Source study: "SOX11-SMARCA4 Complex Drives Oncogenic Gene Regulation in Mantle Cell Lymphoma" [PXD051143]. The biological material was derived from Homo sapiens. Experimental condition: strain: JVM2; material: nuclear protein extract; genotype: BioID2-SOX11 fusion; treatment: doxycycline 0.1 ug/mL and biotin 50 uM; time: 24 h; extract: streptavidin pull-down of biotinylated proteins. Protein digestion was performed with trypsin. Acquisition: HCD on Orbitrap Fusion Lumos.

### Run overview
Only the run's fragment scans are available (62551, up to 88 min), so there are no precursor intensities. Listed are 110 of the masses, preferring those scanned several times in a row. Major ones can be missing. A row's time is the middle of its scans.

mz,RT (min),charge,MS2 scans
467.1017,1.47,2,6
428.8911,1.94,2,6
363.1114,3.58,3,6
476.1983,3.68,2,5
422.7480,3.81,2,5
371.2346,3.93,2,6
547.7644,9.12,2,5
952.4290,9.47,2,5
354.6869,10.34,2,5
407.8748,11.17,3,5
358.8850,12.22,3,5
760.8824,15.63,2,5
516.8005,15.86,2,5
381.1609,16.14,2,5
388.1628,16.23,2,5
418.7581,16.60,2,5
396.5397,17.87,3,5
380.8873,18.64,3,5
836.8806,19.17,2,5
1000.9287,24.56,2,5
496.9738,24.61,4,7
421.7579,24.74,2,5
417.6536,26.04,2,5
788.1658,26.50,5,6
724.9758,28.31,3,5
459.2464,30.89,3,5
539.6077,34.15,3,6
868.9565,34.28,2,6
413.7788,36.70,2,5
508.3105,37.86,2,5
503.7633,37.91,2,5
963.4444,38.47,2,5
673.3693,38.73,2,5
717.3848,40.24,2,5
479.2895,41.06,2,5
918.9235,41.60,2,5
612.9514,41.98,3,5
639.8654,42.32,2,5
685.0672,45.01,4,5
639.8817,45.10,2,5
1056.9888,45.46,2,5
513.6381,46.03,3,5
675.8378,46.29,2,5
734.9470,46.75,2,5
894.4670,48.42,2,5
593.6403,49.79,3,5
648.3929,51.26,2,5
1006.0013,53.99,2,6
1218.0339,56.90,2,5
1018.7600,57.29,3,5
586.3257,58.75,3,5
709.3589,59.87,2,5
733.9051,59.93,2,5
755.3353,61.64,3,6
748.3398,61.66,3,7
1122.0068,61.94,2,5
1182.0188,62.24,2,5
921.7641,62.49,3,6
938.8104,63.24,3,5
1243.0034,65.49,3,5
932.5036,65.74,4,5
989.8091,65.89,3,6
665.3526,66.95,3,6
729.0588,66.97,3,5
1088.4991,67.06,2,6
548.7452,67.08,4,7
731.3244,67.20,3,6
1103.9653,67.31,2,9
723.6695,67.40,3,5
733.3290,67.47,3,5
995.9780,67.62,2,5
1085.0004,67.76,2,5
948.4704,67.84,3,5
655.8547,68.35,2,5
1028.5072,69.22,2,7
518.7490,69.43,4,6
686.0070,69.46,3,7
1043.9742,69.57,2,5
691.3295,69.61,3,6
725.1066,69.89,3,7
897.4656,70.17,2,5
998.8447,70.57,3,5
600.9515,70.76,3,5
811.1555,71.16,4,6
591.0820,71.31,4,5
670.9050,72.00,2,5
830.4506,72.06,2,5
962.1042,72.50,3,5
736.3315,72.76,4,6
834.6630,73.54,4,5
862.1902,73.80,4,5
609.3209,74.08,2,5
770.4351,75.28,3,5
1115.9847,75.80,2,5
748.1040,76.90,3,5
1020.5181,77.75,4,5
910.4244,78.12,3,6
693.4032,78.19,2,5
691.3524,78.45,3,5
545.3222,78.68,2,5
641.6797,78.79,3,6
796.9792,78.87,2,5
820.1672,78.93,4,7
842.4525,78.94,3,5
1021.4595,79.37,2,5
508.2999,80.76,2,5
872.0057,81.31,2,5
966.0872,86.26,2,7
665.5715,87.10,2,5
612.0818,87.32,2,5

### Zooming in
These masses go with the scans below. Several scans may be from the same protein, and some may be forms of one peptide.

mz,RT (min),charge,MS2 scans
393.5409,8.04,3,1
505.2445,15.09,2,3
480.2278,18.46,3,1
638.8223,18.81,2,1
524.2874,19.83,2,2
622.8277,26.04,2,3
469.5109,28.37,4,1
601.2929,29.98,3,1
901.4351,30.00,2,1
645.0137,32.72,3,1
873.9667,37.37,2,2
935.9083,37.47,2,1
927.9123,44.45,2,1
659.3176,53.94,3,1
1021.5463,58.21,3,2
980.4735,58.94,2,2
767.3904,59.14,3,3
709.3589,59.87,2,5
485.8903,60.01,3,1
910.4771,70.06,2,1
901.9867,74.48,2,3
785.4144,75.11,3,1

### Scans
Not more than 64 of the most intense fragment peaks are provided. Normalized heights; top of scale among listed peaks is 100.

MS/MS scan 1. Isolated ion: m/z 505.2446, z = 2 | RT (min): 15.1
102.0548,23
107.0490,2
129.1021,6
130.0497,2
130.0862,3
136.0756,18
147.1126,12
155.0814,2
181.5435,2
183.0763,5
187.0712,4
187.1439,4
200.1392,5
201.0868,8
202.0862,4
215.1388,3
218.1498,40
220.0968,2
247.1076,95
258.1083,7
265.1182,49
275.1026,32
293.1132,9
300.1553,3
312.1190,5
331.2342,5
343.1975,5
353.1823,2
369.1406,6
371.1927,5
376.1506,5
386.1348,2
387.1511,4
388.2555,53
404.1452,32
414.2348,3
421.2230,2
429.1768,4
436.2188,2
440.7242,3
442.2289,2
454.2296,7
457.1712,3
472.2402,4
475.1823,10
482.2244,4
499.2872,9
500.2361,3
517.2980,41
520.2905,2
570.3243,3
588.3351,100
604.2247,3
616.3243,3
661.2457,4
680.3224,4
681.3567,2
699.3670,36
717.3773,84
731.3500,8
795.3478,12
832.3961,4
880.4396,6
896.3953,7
Putative peptide: EYEAEGIAK
Match probability: 0.99
Competing matches: n/a
Source protein: Methylcrotonoyl-CoA carboxylase beta chain, mitochondrial (MCCC2, Q9HCC0)
Fragment assignments: y6 = 588.3351; y7 = 717.3773; y4 = 388.2555; a2 = 265.1182; y5 = 517.2980; y2 = 218.1498; y7-H2O = 699.3670; b3-H2O = 404.1452; b2-H2O = 275.1026; a1 = 102.0548; imm Y = 136.0756; y1 = 147.1126; b4-H2O = 475.1823; y5-H2O = 499.2872; b2 = 293.1132; int EA = 201.0868; int AEG = 258.1083; y8 = 880.4396; y1-H2O = 129.1021; y3 = 331.2342; int AEGI = 371.1927; int EA-H2O = 183.0763; y2-H2O = 200.1392; int EG = 187.0712; b6-H2O = 661.2457; int EAEG = 387.1511; y1-NH3 = 130.0862; int EGI = 300.1553; y6-H2O = 570.3243; b5-H2O = 604.2247; y8^2 = 440.7242
Further peaks fit a co-eluting peptide: LTDC(+57.02)VVM(+15.99)R/2 at m/z 505.24, with b2 = 215.1388; y3 = 421.2230; y4 = 520.2905; y5 = 680.3224; y6 = 795.3478; y7 = 896.3953

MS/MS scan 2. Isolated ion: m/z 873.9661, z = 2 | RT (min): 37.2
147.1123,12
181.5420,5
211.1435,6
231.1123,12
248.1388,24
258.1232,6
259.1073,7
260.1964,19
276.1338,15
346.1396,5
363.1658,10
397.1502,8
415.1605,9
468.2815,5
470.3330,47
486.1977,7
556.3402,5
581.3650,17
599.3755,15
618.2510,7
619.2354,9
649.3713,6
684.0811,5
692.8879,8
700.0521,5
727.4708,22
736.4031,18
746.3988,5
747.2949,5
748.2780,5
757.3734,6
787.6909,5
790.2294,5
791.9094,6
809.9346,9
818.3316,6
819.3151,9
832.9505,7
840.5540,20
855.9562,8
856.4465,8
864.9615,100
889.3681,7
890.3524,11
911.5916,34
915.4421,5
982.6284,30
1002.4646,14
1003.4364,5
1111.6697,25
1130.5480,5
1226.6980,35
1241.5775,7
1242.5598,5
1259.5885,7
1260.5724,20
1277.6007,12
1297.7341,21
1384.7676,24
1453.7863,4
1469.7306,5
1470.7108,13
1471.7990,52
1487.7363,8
Putative peptide: QFSSADEAALKEPIIK
Match probability: 0.99
Competing matches: n/a
Source protein: Methylcrotonoyl-CoA carboxylase beta chain, mitochondrial (MCCC2, Q9HCC0)
Fragment assignments: prec-H2O^2 = 864.9615; y14 = 1471.7990; y4 = 470.3330; y11 = 1226.6980; y8 = 911.5916; y9 = 982.6284; y10 = 1111.6697; y13 = 1384.7676; a2 = 248.1388; y6 = 727.4708; y12 = 1297.7341; b12-NH3 = 1260.5724; y7 = 840.5540; y2 = 260.1964; y14^2 = 736.4031; y5-H2O = 581.3650; y5 = 599.3755; b2 = 276.1338; b14-NH3 = 1470.7108; b12 = 1277.6007; y1 = 147.1123; b9-NH3 = 890.3524; b3 = 363.1658; b8-NH3 = 819.3151; y15^2 = 809.9346; b6-NH3 = 619.2354; b14 = 1487.7363; y13^2 = 692.8879; b12-H2O = 1259.5885; b9-H2O = 889.3681; b2-NH3 = 259.1073; b6-H2O = 618.2510; b2-H2O = 258.1232; y12^2 = 649.3713; b8-H2O = 818.3316; b15-H2O^2 = 791.9094; int PI = 211.1435; b7-NH3 = 748.2780; y10^2 = 556.3402; b7-H2O = 747.2949; b3-NH3 = 346.1396; int LKEP = 468.2815; b14-H2O = 1469.7306; b10-NH3 = 1003.4364; b11-H2O = 1130.5480; y14-H2O = 1453.7863

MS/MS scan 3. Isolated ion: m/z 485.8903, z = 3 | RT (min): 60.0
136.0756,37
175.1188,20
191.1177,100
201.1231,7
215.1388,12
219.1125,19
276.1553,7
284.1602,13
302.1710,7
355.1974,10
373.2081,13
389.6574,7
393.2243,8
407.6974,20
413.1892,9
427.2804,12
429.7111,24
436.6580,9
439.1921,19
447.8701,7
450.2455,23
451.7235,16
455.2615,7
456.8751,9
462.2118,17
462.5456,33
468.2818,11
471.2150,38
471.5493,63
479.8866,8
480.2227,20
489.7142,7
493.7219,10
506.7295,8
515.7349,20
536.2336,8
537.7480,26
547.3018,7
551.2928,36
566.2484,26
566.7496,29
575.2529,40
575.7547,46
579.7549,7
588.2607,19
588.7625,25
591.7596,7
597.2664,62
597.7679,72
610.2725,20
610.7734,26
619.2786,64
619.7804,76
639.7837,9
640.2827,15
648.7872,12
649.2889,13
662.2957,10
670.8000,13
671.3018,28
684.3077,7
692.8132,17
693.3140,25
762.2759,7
Putative peptide: AFYGDTLVTGFAR and a calcium ion in place of two protons (+37.947 Da), position not fixed by the fragments
Match probability: 0.90
Competing matches: n/a
Source protein: Methylcrotonoyl-CoA carboxylase beta chain, mitochondrial (MCCC2, Q9HCC0)
Fragment assignments: a2 = 191.1177; y11^2+i = 619.7804; y11^2 = 619.2786; imm Y = 136.0756; y5 = 551.2928; y10^2 = 537.7480; y11-H2O^2+i = 610.7734; y12^2+i = 693.3140; y4 = 450.2455; y1 = 175.1188; y11-H2O^2 = 610.2725; b2 = 219.1125; y12^3 = 462.2118; y12^2 = 692.8132; y11^3 = 413.1892; prec-H2O^3 = 479.8866; y3 = 393.2243

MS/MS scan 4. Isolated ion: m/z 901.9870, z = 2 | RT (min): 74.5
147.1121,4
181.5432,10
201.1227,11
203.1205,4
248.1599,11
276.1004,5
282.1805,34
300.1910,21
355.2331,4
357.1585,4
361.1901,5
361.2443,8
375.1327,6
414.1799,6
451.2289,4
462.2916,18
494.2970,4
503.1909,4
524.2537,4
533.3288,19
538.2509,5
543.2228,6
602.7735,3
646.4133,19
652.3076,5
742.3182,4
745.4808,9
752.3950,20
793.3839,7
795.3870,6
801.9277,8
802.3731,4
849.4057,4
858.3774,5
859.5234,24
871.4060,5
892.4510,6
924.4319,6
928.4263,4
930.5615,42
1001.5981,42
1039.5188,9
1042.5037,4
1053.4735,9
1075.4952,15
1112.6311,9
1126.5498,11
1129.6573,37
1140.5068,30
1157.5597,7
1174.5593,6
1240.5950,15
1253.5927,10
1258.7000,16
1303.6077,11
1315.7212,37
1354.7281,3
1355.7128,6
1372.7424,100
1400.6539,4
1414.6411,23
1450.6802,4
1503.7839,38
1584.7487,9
Putative peptide: ISVMGGEQAANVLATITK
Match probability: 0.99
Competing matches: n/a
Source protein: Methylcrotonoyl-CoA carboxylase beta chain, mitochondrial (MCCC2, Q9HCC0)
Fragment assignments: y14 = 1372.7424; y9 = 930.5615; y10 = 1001.5981; y15 = 1503.7839; y11 = 1129.6573; y13 = 1315.7212; b3-H2O = 282.1805; y8 = 859.5234; b3 = 300.1910; y15^2 = 752.3950; y6 = 646.4133; y5 = 533.3288; y4 = 462.2916; y12 = 1258.7000; y2 = 248.1599; b2 = 201.1227; y7 = 745.4808; y11-NH3 = 1112.6311; y3 = 361.2443; y16^2 = 801.9277; b12 = 1157.5597; int MGGE = 375.1327; y14-NH3 = 1355.7128; b8 = 802.3731; y1 = 147.1121; y14-H2O = 1354.7281

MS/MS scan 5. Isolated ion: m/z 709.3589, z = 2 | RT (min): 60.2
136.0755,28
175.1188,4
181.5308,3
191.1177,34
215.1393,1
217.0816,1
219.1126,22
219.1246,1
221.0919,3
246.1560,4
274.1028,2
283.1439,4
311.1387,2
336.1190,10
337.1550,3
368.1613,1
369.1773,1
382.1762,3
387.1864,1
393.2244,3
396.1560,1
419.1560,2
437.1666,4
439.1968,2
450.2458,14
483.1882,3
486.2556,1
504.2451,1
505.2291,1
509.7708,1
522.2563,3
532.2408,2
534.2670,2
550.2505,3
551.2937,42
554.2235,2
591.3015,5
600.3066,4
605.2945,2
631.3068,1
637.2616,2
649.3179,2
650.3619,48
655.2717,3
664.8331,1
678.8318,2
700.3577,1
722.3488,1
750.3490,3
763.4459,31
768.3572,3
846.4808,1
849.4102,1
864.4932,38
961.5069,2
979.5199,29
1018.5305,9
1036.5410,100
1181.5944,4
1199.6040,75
Compared with scan 3, the neutral mass is about 37.95 Da lighter. Recurring here: scan 3's b2, y1, y3, y4 and y5. Shifted by that mass, divided by the ion's charge: that scan's y11^2 to 600.3066.
Putative peptide: AFYGDTLVTGFAR
Match probability: 0.99
Competing matches: n/a
Source protein: Methylcrotonoyl-CoA carboxylase beta chain, mitochondrial (MCCC2, Q9HCC0)
Fragment assignments: y10 = 1036.5410; y11 = 1199.6040; y6 = 650.3619; y5 = 551.2937; y8 = 864.4932; a2 = 191.1177; y7 = 763.4459; y9 = 979.5199; imm Y = 136.0755; b2 = 219.1126; y4 = 450.2458; int YGD = 336.1190; y10-H2O = 1018.5305; y11-H2O^2 = 591.3015; y11-H2O = 1181.5944; int YGDT = 437.1666; int FY-CO = 283.1439; y2 = 246.1560; y11^2 = 600.3066; y1 = 175.1188; b7-H2O = 750.3490; b3 = 382.1762; b6 = 655.2717; int YG = 221.0919; int FYGD = 483.1882; b7 = 768.3572; y3 = 393.2244; b6-H2O = 637.2616; y9-H2O = 961.5069; b5 = 554.2235; int GDT = 274.1028; int FY = 311.1387; y5-NH3 = 534.2670; b4 = 439.1968; y8-H2O = 846.4808; prec-H2O^2 = 700.3577; int DT = 217.0816; int TL = 215.1393; b8-H2O = 849.4102; int GDTL = 387.1864; y10-H2O^2 = 509.7708; int FYG = 368.1613; y12-H2O^2 = 664.8331

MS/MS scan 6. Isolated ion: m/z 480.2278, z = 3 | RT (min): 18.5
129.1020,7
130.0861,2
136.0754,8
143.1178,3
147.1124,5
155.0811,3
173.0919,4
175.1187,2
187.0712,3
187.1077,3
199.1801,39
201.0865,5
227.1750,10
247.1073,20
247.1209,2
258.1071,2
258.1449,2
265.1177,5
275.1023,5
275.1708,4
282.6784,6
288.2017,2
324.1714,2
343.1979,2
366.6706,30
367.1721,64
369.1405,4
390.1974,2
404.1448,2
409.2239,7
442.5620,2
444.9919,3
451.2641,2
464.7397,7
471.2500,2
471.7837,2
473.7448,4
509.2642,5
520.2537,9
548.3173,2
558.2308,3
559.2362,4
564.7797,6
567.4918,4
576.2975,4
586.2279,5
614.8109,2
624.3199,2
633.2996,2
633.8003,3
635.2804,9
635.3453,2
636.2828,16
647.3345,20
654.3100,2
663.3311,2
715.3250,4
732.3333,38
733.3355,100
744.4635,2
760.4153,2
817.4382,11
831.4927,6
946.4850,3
Compared with scan 1, this peptide measures about 429.19 Da heavier. The peaks in common include scan 1's y1. Moved by the same mass: scan 1's y2 to 647.3345 (y6 here), y3 to 760.4153 (y7 here), y4 to 817.4382 (y8 here), y5 to 946.4850 (y9 here).
Putative peptide: EYEAEGIAK(+58.01)DGAK
Match probability: 0.75
Competing matches: n/a
Source protein: Methylcrotonoyl-CoA carboxylase beta chain, mitochondrial (MCCC2, Q9HCC0), if the peptide is right
Fragment assignments: y6 = 647.3345; y8 = 817.4382; imm Y = 136.0754; y9-H2O^2 = 464.7397; y1-H2O = 129.1020; y8^2 = 409.2239; y11-H2O^2 = 564.7797; a2 = 265.1177; y10^2 = 509.2642; b2-H2O = 275.1023; y1 = 147.1124; y5 = 576.2975; y3 = 275.1708; y9^2 = 473.7448; y9 = 946.4850; y7 = 760.4153; y4 = 390.1974; y6^2 = 324.1714; b3-H2O = 404.1448; y1-NH3 = 130.0861; y3-NH3 = 258.1449

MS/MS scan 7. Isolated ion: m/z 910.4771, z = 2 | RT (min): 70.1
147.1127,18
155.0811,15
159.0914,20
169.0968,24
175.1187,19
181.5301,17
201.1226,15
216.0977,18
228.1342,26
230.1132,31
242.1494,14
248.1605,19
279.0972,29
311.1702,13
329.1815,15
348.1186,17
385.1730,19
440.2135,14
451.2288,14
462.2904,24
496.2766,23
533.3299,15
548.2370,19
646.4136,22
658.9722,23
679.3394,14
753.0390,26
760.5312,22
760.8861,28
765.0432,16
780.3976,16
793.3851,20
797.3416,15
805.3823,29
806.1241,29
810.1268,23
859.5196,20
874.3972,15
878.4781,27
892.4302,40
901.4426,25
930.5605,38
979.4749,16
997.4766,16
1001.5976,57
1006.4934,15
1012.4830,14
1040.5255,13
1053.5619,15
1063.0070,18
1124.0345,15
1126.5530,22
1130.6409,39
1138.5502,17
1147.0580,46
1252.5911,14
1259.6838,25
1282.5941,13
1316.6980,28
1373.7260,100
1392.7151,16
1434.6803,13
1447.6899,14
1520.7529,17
Relative to scan 4, this peptide measures about 16.98 Da heavier. Shared peaks include that scan's y1, y2, y4, y5, y6, y8, y9 and y10. Moved by the same mass, divided by the ion's charge: scan 4's y15 to 1520.7529, y15^2 to 760.8861.
Putative peptide: ISVM(+15.99)GGEQ(+0.98)AANVLATITK
Match probability: 0.99
Competing matches: n/a
Source protein: Methylcrotonoyl-CoA carboxylase beta chain, mitochondrial (MCCC2, Q9HCC0)
Fragment assignments: y14 = 1373.7260; y10 = 1001.5976; y11 = 1130.6409; y9 = 930.5605; y15^2 = 760.8861; y13 = 1316.6980; prec-CH4SO^2 = 878.4781; y12 = 1259.6838; y4 = 462.2904; y6 = 646.4136; y8 = 859.5196; y2 = 248.1605; y1 = 147.1127; y15 = 1520.7529; b2 = 201.1226; y5 = 533.3299

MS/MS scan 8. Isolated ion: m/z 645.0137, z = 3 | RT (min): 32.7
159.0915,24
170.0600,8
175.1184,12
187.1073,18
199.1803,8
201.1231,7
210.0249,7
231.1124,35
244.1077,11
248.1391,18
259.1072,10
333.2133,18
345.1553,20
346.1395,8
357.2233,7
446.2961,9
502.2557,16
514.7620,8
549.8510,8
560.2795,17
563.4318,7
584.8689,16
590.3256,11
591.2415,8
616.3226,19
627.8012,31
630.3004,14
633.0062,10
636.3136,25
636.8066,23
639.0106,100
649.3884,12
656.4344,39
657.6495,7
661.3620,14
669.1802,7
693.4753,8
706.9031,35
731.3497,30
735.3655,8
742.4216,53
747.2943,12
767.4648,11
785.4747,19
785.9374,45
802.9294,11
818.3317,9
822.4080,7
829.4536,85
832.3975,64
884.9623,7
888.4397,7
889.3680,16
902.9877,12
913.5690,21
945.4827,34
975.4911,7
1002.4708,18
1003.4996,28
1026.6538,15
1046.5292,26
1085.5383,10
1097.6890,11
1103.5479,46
Putative peptide: QFSSADEAALKEPIIKK(+58.01)
Match probability: 0.45
Competing matches: QFSSADEAALKEPIIK(+58.01)K - 0.30
Positional isomers that this scan does not fully resolve.
Source protein: Methylcrotonoyl-CoA carboxylase beta chain, mitochondrial (MCCC2, Q9HCC0), if the peptide is right
Fragment assignments for the first candidate: prec-H2O^3 = 639.0106; y15^2 = 829.4536; y13^2 = 742.4216; y14^2 = 785.9374; y5 = 656.4344; y12^2 = 706.9031; y7 = 913.5690; b3-H2O = 345.1553; y6 = 785.4747; a2 = 248.1391; y1-H2O = 187.1073; y2 = 333.2133; b9-H2O = 889.3680; y10^2 = 584.8689; y8 = 1026.6538; b12-H2O^2 = 630.3004; y16^2 = 902.9877; b7-H2O = 747.2943; y11^2 = 649.3884; y6-H2O = 767.4648; y9 = 1097.6890; b2-NH3 = 259.1072; b8-H2O = 818.3317; y3 = 446.2961; b14-H2O^2 = 735.3655; b3-NH3 = 346.1395

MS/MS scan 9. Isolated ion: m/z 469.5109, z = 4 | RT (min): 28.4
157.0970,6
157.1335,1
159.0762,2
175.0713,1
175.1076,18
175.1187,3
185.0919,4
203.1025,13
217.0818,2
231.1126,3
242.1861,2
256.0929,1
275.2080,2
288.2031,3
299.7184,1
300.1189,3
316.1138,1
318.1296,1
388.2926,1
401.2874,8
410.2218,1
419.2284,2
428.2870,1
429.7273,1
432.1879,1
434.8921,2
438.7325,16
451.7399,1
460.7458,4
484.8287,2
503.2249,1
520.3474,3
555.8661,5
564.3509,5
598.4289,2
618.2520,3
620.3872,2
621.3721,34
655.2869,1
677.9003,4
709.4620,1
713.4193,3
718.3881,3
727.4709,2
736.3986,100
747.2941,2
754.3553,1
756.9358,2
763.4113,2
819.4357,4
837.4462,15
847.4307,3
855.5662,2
Against scan 2, this peptide measures about 128.10 Da heavier. Moved by the same mass: scan 2's y1 to 275.2080 (y2 here), y2 to 388.2926 (y3 here), y4 to 598.4289 (y5 here), y5 to 727.4709 (y6 here), y6 to 855.5662 (y7 here).
Putative peptide: QFSSADEAALKEPIIKK
Match probability: 0.90
Competing matches: n/a
Source protein: Methylcrotonoyl-CoA carboxylase beta chain, mitochondrial (MCCC2, Q9HCC0)
Fragment assignments: y10^2 = 555.8661; y12^2 = 677.9003; y13^2 = 713.4193; y9^2 = 520.3474; b6-H2O = 618.2520; y5 = 598.4289; y6 = 727.4709; y7 = 855.5662; y8^2 = 484.8287; y2 = 275.2080; b7-H2O = 747.2941; y11^2 = 620.3872; y14^2 = 756.9358; y3 = 388.2926; b5-H2O = 503.2249; b4-H2O = 432.1879; y6-H2O = 709.4620; y7^2 = 428.2870; y5^2 = 299.7184
Further peaks fit a co-eluting peptide: TTDGYLLR/2 at m/z 469.75, with y1 = 175.1187; b2 = 203.1025; y2 = 288.2031; b3 = 318.1296; y3 = 401.2874; y4 = 564.3509; y5 = 621.3721; y6 = 736.3986; y7 = 837.4462

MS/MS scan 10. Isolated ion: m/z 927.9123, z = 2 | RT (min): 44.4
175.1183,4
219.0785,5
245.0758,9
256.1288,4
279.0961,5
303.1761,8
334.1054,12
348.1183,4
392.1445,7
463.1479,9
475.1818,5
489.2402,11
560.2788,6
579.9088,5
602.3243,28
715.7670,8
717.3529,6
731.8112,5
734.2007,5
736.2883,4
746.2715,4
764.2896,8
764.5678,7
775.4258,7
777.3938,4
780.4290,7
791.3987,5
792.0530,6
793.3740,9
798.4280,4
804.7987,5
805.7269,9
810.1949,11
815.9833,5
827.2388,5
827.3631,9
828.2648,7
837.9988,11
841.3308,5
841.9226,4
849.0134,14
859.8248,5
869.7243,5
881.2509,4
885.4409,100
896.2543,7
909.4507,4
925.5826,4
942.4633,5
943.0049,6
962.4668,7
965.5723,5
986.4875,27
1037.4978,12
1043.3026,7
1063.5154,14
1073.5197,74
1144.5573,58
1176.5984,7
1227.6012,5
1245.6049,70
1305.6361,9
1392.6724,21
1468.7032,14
Putative peptide: SMDEFTASTPADLGEAGR
Match probability: 0.99
Competing matches: n/a
Source protein: Wings apart-like protein homolog (WAPL, Q7Z5K2)
Fragment assignments: y9 = 885.4409; y11 = 1073.5197; y13 = 1245.6049; y12 = 1144.5573; y6 = 602.3243; y10 = 986.4875; y14 = 1392.6724; b3 = 334.1054; y5 = 489.2402; int DE = 245.0758; b4 = 463.1479; b7-H2O = 764.2896; y3 = 303.1761; int DEF = 392.1445; y7 = 717.3529; y13-H2O = 1227.6012; b2 = 219.0785; y1 = 175.1183

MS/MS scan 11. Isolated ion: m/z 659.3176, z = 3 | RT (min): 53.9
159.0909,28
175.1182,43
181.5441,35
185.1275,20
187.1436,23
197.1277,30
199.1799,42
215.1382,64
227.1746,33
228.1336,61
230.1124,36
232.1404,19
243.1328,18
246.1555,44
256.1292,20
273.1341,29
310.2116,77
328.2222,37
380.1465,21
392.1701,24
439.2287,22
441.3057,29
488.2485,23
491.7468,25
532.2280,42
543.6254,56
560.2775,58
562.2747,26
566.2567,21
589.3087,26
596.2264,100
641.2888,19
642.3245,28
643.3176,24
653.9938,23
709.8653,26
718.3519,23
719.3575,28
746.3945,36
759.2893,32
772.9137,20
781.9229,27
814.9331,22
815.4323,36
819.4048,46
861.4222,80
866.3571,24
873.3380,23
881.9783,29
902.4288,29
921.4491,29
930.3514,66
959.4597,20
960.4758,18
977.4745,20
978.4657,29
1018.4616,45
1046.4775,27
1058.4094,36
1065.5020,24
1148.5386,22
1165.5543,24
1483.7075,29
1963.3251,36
Putative peptide: ITLIIGGSYGAGNYGM(+15.99)C(+57.02)GR
Match probability: 0.99
Competing matches: n/a
Source protein: Methylcrotonoyl-CoA carboxylase beta chain, mitochondrial (MCCC2, Q9HCC0)
Fragment assignments: y5 = 596.2264; b3-H2O = 310.2116; y8 = 930.3514; b2 = 215.1382; int IGG = 228.1336; y1 = 175.1182; y5-CH4SO = 532.2280; b3 = 328.2222; y10 = 1058.4094; y6 = 759.2893; b2-H2O = 197.1277; b4 = 441.3057; y3 = 392.1701; y8-CH4SO = 866.3571; a2 = 187.1436; y7 = 873.3380; y6^2 = 380.1465; y2 = 232.1404

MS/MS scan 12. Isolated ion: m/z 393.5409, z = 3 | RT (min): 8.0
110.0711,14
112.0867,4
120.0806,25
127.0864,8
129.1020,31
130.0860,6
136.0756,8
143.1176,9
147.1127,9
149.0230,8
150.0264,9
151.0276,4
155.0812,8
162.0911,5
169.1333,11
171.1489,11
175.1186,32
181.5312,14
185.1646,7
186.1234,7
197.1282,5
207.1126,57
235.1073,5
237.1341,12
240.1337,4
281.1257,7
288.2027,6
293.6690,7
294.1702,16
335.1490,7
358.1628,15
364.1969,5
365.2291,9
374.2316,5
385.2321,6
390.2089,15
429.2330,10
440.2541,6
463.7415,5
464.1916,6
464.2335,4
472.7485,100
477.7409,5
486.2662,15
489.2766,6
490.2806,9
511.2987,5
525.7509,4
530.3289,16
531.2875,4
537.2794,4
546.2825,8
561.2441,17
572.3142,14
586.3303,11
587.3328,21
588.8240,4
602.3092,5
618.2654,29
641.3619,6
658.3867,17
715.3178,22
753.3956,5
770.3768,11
Putative peptide: KVHVPGPEC(+57.02)R
Match probability: 0.99
Competing matches: n/a
Source protein: BEN domain-containing protein 3 (BEND3, Q5T5X7)
Fragment assignments: y1 = 175.1186; y5 = 618.2654; y6 = 715.3178; y4 = 561.2441; y6^2 = 358.1628; imm H = 110.0711; b3 = 365.2291; y4^2 = 281.1257; y2 = 335.1490; y3 = 464.1916; imm R-NH3 = 112.0867

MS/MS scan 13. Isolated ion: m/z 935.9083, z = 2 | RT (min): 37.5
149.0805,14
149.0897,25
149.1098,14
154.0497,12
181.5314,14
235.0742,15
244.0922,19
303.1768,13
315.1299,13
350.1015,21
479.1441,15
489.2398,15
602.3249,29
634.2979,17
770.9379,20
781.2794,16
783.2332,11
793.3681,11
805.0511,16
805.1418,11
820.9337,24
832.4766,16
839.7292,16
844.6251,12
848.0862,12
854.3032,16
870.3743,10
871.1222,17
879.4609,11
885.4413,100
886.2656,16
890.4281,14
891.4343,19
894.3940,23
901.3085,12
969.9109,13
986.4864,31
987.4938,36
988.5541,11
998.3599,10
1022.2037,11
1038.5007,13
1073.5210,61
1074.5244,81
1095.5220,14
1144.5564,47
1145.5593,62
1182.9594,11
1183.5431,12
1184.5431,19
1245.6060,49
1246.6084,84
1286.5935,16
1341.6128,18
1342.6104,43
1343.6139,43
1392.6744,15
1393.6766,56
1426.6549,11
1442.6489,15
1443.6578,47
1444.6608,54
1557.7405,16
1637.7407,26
Against scan 10, the neutral mass is about 15.99 Da heavier. Shared peaks include scan 10's y5, y6, y9, y10, y11, y12, y13 and y14. Moved by the same mass: scan 10's b2 to 235.0742, b3 to 350.1015, b4 to 479.1441.
Putative peptide: SM(+15.99)DEFTASTPADLGEAGR
Match probability: 0.99
Competing matches: n/a
Source protein: Wings apart-like protein homolog (WAPL, Q7Z5K2)
Fragment assignments: y9 = 885.4413; y11+i = 1074.5244; y12+i = 1145.5593; y11 = 1073.5210; y13 = 1245.6060; y12 = 1144.5564; y10+i = 987.4938; y10 = 986.4864; y6 = 602.3249; b3 = 350.1015; b2 = 235.0742; y5 = 489.2398; y14 = 1392.6744; b4 = 479.1441; int GEAG = 315.1299; y3 = 303.1768

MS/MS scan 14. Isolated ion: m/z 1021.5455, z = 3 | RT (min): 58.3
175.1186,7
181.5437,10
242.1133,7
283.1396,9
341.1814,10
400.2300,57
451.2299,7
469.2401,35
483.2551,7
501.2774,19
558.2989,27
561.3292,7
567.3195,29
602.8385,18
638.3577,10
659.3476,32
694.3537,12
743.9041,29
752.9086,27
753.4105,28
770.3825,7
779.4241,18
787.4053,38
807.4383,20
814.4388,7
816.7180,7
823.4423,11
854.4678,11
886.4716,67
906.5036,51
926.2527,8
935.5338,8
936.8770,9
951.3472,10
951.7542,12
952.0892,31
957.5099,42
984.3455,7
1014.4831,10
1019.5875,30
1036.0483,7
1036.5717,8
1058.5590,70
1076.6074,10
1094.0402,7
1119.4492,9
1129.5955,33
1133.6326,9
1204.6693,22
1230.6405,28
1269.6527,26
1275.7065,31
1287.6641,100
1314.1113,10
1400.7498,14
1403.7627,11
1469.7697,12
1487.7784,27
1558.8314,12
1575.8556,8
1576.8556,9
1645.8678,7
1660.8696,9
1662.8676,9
Putative peptide: SPGVQPQLVLGGAAQTASLGTATAVQTGTPQR
Match probability: 0.98
Competing matches: n/a
Source protein: Transcription initiation factor TFIID subunit 4 (TAF4, O00268)
Fragment assignments: y13 = 1287.6641; y10 = 1058.5590; y8 = 886.4716; y3 = 400.2300; b9 = 906.5036; y9 = 957.5099; y7 = 787.4053; b5 = 469.2401; y11 = 1129.5955; y6 = 659.3476; b14 = 1275.7065; b10 = 1019.5875; y12 = 1230.6405; y15 = 1487.7784; y5 = 558.2989; y13-H2O = 1269.6527; b13 = 1204.6693; b8 = 807.4383; y4 = 501.2774; y14 = 1400.7498; y15-H2O = 1469.7697; b7 = 694.3537; b15 = 1403.7627; b4 = 341.1814; b11 = 1076.6074; b12 = 1133.6326; b17+i = 1576.8556; b18 = 1662.8676; b17 = 1575.8556; y1 = 175.1186; b3 = 242.1133; y7-NH3 = 770.3825; b5-H2O = 451.2299

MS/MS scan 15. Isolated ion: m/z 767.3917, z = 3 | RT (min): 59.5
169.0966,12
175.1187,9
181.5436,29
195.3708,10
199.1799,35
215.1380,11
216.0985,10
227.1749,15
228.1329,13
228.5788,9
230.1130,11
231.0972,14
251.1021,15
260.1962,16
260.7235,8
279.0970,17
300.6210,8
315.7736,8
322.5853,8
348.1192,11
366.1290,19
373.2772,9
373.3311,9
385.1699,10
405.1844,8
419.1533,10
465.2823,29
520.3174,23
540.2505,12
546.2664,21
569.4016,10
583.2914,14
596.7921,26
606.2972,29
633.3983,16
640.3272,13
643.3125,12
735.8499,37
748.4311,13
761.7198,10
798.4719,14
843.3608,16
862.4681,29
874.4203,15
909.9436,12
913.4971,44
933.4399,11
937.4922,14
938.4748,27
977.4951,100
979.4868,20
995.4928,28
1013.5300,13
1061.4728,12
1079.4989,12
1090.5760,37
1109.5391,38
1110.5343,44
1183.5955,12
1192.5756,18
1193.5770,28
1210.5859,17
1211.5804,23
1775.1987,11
Putative peptide: no confident match

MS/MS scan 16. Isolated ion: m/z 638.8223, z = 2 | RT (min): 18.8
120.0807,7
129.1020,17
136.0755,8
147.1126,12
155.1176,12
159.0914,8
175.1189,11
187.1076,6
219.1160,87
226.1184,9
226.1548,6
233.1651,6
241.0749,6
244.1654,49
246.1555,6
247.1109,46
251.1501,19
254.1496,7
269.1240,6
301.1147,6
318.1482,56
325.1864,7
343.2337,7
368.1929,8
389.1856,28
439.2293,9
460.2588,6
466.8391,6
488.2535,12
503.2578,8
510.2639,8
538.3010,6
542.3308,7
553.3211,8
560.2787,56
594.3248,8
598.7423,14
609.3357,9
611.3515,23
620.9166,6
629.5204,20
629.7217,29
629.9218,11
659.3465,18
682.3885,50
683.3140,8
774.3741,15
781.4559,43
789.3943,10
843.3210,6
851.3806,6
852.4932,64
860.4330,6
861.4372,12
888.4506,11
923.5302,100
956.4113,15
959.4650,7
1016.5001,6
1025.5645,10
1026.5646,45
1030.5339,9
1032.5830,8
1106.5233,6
Putative peptide: no reliable match

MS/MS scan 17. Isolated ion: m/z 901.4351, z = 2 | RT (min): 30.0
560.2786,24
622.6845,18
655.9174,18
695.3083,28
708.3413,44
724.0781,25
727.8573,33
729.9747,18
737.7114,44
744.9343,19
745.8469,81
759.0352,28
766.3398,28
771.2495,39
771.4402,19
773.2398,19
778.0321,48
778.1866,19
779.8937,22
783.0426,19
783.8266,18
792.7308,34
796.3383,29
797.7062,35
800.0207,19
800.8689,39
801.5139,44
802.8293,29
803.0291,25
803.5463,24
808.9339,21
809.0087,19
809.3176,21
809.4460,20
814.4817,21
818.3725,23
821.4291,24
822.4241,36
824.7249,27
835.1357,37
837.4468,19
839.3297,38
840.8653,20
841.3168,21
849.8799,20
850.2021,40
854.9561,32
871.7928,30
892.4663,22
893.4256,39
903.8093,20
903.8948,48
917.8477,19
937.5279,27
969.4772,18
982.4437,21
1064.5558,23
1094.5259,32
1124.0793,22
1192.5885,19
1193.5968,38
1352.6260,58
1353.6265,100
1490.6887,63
Putative peptide: ALQHC(+57.02)EELIQQYNR
Match probability: 0.90
Competing matches: n/a
Source protein: Wings apart-like protein homolog (WAPL, Q7Z5K2)
Fragment assignments: y10 = 1352.6260; y5 = 708.3413; y12-NH3^2 = 800.8689; b9 = 1094.5259; y6 = 821.4291; y9 = 1192.5885

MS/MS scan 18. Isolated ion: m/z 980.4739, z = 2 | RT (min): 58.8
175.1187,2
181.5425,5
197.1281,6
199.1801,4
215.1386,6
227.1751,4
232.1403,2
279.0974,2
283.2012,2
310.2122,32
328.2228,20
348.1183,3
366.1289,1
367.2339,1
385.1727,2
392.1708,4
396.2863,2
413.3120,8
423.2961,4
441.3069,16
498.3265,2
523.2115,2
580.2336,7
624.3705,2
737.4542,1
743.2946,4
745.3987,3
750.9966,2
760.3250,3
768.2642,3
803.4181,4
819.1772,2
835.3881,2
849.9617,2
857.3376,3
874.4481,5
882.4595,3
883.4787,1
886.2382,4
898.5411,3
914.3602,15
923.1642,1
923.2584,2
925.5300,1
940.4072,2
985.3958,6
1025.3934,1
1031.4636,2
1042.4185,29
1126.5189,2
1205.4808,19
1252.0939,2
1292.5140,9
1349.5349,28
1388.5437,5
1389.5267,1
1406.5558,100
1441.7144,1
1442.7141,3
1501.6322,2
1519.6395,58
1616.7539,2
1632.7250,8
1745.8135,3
Compared with scan 11, the neutral mass is about 16.00 Da lighter. The peaks in common include that scan's b2, b3, b4, y1, y2 and y3. Shifted by that mass: scan 11's y5 to 580.2336, y6 to 743.2946, y7 to 857.3376, y8 to 914.3602, y10 to 1042.4185.
Putative peptide: ITLIIGGSYGAGNYGMC(+57.02)GR
Match probability: 0.99
Competing matches: n/a
Source protein: Methylcrotonoyl-CoA carboxylase beta chain, mitochondrial (MCCC2, Q9HCC0)
Fragment assignments: y14 = 1406.5558; y15 = 1519.6395; b3-H2O = 310.2122; y10 = 1042.4185; y13 = 1349.5349; b3 = 328.2228; y11 = 1205.4808; b4 = 441.3069; y8 = 914.3602; y12 = 1292.5140; y16 = 1632.7250; a4 = 413.3120; y5 = 580.2336; b2 = 215.1386; y9 = 985.3958; b2-H2O = 197.1281; y14-H2O = 1388.5437; int LI-CO = 199.1801; int LI = 227.1751; y6 = 743.2946; b4-H2O = 423.2961; y3 = 392.1708; y7 = 857.3376; y15^2 = 760.3250; y17 = 1745.8135; y1 = 175.1187; y15-H2O = 1501.6322; y2 = 232.1403; y4 = 523.2115; y10-NH3 = 1025.3934; b8-H2O = 737.4542; y14-NH3 = 1389.5267

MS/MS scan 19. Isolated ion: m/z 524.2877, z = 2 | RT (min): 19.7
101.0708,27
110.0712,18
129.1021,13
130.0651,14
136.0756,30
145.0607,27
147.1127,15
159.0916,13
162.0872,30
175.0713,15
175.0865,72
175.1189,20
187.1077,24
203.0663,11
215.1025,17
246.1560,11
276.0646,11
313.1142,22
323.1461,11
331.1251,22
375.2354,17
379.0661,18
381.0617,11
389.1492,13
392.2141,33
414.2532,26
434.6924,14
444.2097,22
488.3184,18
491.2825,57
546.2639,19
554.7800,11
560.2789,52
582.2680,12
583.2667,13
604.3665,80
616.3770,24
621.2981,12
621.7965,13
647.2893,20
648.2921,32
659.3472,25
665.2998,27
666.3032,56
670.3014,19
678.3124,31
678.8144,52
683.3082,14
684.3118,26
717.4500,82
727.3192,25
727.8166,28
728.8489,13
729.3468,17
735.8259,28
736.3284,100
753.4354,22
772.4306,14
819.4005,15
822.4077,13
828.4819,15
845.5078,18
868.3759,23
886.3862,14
Putative peptide: DSQLIVSSAK
Match probability: 0.99
Competing matches: n/a
Source protein: Wings apart-like protein homolog (WAPL, Q7Z5K2)
Fragment assignments: y7 = 717.4500; y6 = 604.3665; y5 = 491.2825; y4 = 392.2141; imm Q = 101.0708; y8-H2O^2 = 414.2532; b3 = 331.1251; b3-H2O = 313.1142; b4 = 444.2097; y8 = 845.5078; y8-NH3 = 828.4819; a2 = 175.0713; y1 = 147.1127; y1-H2O = 129.1021; b2 = 203.0663
Further peaks fit a co-eluting peptide: VDNDENEHQLSLR/3 at m/z 523.58, with y1 = 175.1189; b2 = 215.1025; y3 = 375.2354; y4 = 488.3184; y5 = 616.3770; y6 = 753.4354

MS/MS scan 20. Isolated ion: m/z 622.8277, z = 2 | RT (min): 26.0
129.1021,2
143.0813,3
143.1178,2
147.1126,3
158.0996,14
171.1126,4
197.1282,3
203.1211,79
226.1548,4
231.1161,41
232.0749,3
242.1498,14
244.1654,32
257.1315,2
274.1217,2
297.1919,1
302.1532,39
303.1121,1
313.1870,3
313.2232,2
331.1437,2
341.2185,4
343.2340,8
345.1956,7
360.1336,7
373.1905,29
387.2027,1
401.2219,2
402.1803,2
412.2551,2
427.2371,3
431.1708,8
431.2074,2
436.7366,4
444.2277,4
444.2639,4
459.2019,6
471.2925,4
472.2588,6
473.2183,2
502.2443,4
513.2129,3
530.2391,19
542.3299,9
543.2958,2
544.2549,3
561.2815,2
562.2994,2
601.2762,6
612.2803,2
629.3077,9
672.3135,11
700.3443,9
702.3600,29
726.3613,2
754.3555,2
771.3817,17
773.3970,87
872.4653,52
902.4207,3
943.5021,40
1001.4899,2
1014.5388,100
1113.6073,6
Putative peptide: MVAAVAC(+57.02)AQVPK
Match probability: 0.99
Competing matches: n/a
Source protein: Methylcrotonoyl-CoA carboxylase beta chain, mitochondrial (MCCC2, Q9HCC0)
Fragment assignments: y10 = 1014.5388; y7 = 773.3970; a2 = 203.1211; y8 = 872.4653; b2 = 231.1161; y9 = 943.5021; b3 = 302.1532; y2 = 244.1654; y6 = 702.3600; b4 = 373.1905; int VAA = 242.1498; y5 = 542.3299; y3 = 343.2340; int AC(+57.02)AQ = 431.1708; a4 = 345.1956; int C(+57.02)AQ = 360.1336; y11 = 1113.6073; int C(+57.02)AQV = 459.2019; b5 = 472.2588; int VAAV = 341.2185; y4 = 471.2925; y8^2 = 436.7366; y2-H2O = 226.1548; a5 = 444.2639; int VA = 171.1126; int AC(+57.02) = 232.0749; int VP = 197.1282; int AAVA = 313.1870; b9 = 902.4207; y1 = 147.1126; int AA = 143.0813; y1-H2O = 129.1021; int AVAC(+57.02) = 402.1803; b6 = 543.2958; b10 = 1001.4899; int VA-CO = 143.1178; int VAC(+57.02) = 331.1437; y7^2 = 387.2027; int AC(+57.02)A = 303.1121

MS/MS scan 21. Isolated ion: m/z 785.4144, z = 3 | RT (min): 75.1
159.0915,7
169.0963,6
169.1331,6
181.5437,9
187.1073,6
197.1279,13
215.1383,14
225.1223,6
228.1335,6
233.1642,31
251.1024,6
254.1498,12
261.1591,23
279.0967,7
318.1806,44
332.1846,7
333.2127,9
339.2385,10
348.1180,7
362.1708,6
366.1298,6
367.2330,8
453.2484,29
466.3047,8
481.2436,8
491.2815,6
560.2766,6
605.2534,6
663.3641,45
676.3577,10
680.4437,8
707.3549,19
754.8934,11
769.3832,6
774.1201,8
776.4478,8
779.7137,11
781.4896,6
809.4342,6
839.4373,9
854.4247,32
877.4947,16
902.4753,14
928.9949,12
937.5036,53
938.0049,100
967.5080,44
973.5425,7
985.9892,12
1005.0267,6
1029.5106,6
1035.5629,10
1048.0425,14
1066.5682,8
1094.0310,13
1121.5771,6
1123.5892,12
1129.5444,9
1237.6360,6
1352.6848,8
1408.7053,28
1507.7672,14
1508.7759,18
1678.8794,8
Putative peptide: IFGYPVGIVGNNGVLFSESAK(+58.01)K
Match probability: 0.55
Competing matches: IFGYPVGIVGNNGVLFSESAKK(+58.01) - 0.15
Positional isomers that this scan does not fully resolve.
Source protein: Methylcrotonoyl-CoA carboxylase beta chain, mitochondrial (MCCC2, Q9HCC0), if the peptide is right
Fragment assignments for the first candidate: y18^2+i = 938.0049; y18^2 = 937.5036; y8 = 967.5080; b3 = 318.1806; y7 = 854.4247; a2 = 233.1642; a4 = 453.2484; y13 = 1408.7053; b2 = 261.1591; y6 = 707.3549; y14+i = 1508.7759; y14 = 1507.7672; int PV = 197.1279; y10 = 1123.5892; int PVG = 254.1498; y18-NH3^2 = 928.9949; y16^2 = 839.4373; y2 = 333.2127; int PVGI = 367.2330; b4 = 481.2436; y9 = 1066.5682; int PVGIV = 466.3047; int PV-CO = 169.1331; y11 = 1237.6360; y4 = 491.2815

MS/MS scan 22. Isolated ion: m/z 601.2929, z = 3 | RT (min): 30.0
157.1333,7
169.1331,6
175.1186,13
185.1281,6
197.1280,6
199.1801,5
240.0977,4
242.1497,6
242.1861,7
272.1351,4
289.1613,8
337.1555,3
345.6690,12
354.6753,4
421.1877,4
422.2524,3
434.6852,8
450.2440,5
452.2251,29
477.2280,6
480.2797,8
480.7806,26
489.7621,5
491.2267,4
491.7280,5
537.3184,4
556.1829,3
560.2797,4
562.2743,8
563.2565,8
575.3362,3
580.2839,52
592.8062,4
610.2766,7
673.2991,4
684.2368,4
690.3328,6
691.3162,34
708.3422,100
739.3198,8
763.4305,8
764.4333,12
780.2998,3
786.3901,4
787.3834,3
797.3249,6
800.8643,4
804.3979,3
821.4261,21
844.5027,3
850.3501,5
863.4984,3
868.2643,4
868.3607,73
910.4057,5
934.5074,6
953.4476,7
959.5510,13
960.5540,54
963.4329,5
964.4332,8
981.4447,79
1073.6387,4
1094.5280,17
The same neutral mass as scan 17, in a different charge state and at about the same time. The peaks in common include scan 17's b9, y5 and y6.
Putative peptide: ALQHC(+57.02)EELIQQYNR
Match probability: 0.99
Competing matches: n/a
Source protein: Wings apart-like protein homolog (WAPL, Q7Z5K2)
Fragment assignments: y5 = 708.3422; b8 = 981.4447; b7 = 868.3607; y4 = 580.2839; y5-NH3 = 691.3162; y3 = 452.2251; y6 = 821.4261; b9 = 1094.5280; y1 = 175.1186; b6 = 739.3198; y4-NH3 = 563.2565; b7^2 = 434.6852; y4-H2O = 562.2743; y2 = 289.1613; a8 = 953.4476; a2 = 157.1333; b5 = 610.2766; b2 = 185.1281; int LQ = 242.1497; y7 = 934.5074; b8-H2O = 963.4329; b4 = 450.2440; b8^2+i = 491.7280; b7-H2O = 850.3501; b8^2 = 491.2267; y5^2 = 354.6753; y12-NH3^2 = 800.8643; y2-NH3 = 272.1351; y6-NH3 = 804.3979; int HC(+57.02)EE = 556.1829; a4 = 422.2524

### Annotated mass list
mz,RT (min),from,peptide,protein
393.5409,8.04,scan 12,KVHVPGPEC(+57.02)R,BEND3
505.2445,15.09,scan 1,EYEAEGIAK,MCCC2
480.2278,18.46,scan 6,EYEAEGIAK(+58.01)DGAK (uncertain),"MCCC2, if the peptide is right"
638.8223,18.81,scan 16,unknown,-
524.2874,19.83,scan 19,DSQLIVSSAK,WAPL
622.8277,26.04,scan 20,MVAAVAC(+57.02)AQVPK,MCCC2
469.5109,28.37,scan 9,QFSSADEAALKEPIIKK,MCCC2
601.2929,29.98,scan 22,ALQHC(+57.02)EELIQQYNR,WAPL
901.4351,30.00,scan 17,ALQHC(+57.02)EELIQQYNR,WAPL
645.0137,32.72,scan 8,QFSSADEAALKEPIIKK(+58.01) (only a guess),"MCCC2, if the peptide is right"
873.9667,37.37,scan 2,QFSSADEAALKEPIIK,MCCC2
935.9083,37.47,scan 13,SM(+15.99)DEFTASTPADLGEAGR,WAPL
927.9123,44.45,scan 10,SMDEFTASTPADLGEAGR,WAPL
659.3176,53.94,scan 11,ITLIIGGSYGAGNYGM(+15.99)C(+57.02)GR,MCCC2
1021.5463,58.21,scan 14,SPGVQPQLVLGGAAQTASLGTATAVQTGTPQR,TAF4
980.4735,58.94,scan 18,ITLIIGGSYGAGNYGMC(+57.02)GR,MCCC2
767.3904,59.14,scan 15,unknown,-
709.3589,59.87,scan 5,AFYGDTLVTGFAR,MCCC2
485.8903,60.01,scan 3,"AFYGDTLVTGFAR and a calcium ion in place of two protons (+37.947 Da), position not fixed by the fragments",MCCC2
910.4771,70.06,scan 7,ISVM(+15.99)GGEQ(+0.98)AANVLATITK,MCCC2
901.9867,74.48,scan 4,ISVMGGEQAANVLATITK,MCCC2
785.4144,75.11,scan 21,IFGYPVGIVGNNGVLFSESAK(+58.01)K (uncertain),"MCCC2, if the peptide is right"

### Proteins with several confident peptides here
- Scans 1, 2, 3, 4, 5, 7, 9, 11, 18 and 20: 7 peptides of Methylcrotonoyl-CoA carboxylase beta chain, mitochondrial (MCCC2, Q9HCC0). These scans cover residues 349-361, 412-420, 425-455, 470-487 and 496-512 of its 563 residues. Scans 6, 8 and 21 may belong here too.
- Scans 10, 13, 17, 19 and 22: 3 peptides of Wings apart-like protein homolog (WAPL, Q7Z5K2). These scans cover residues 380-397 and 877-900 of its 1190 residues.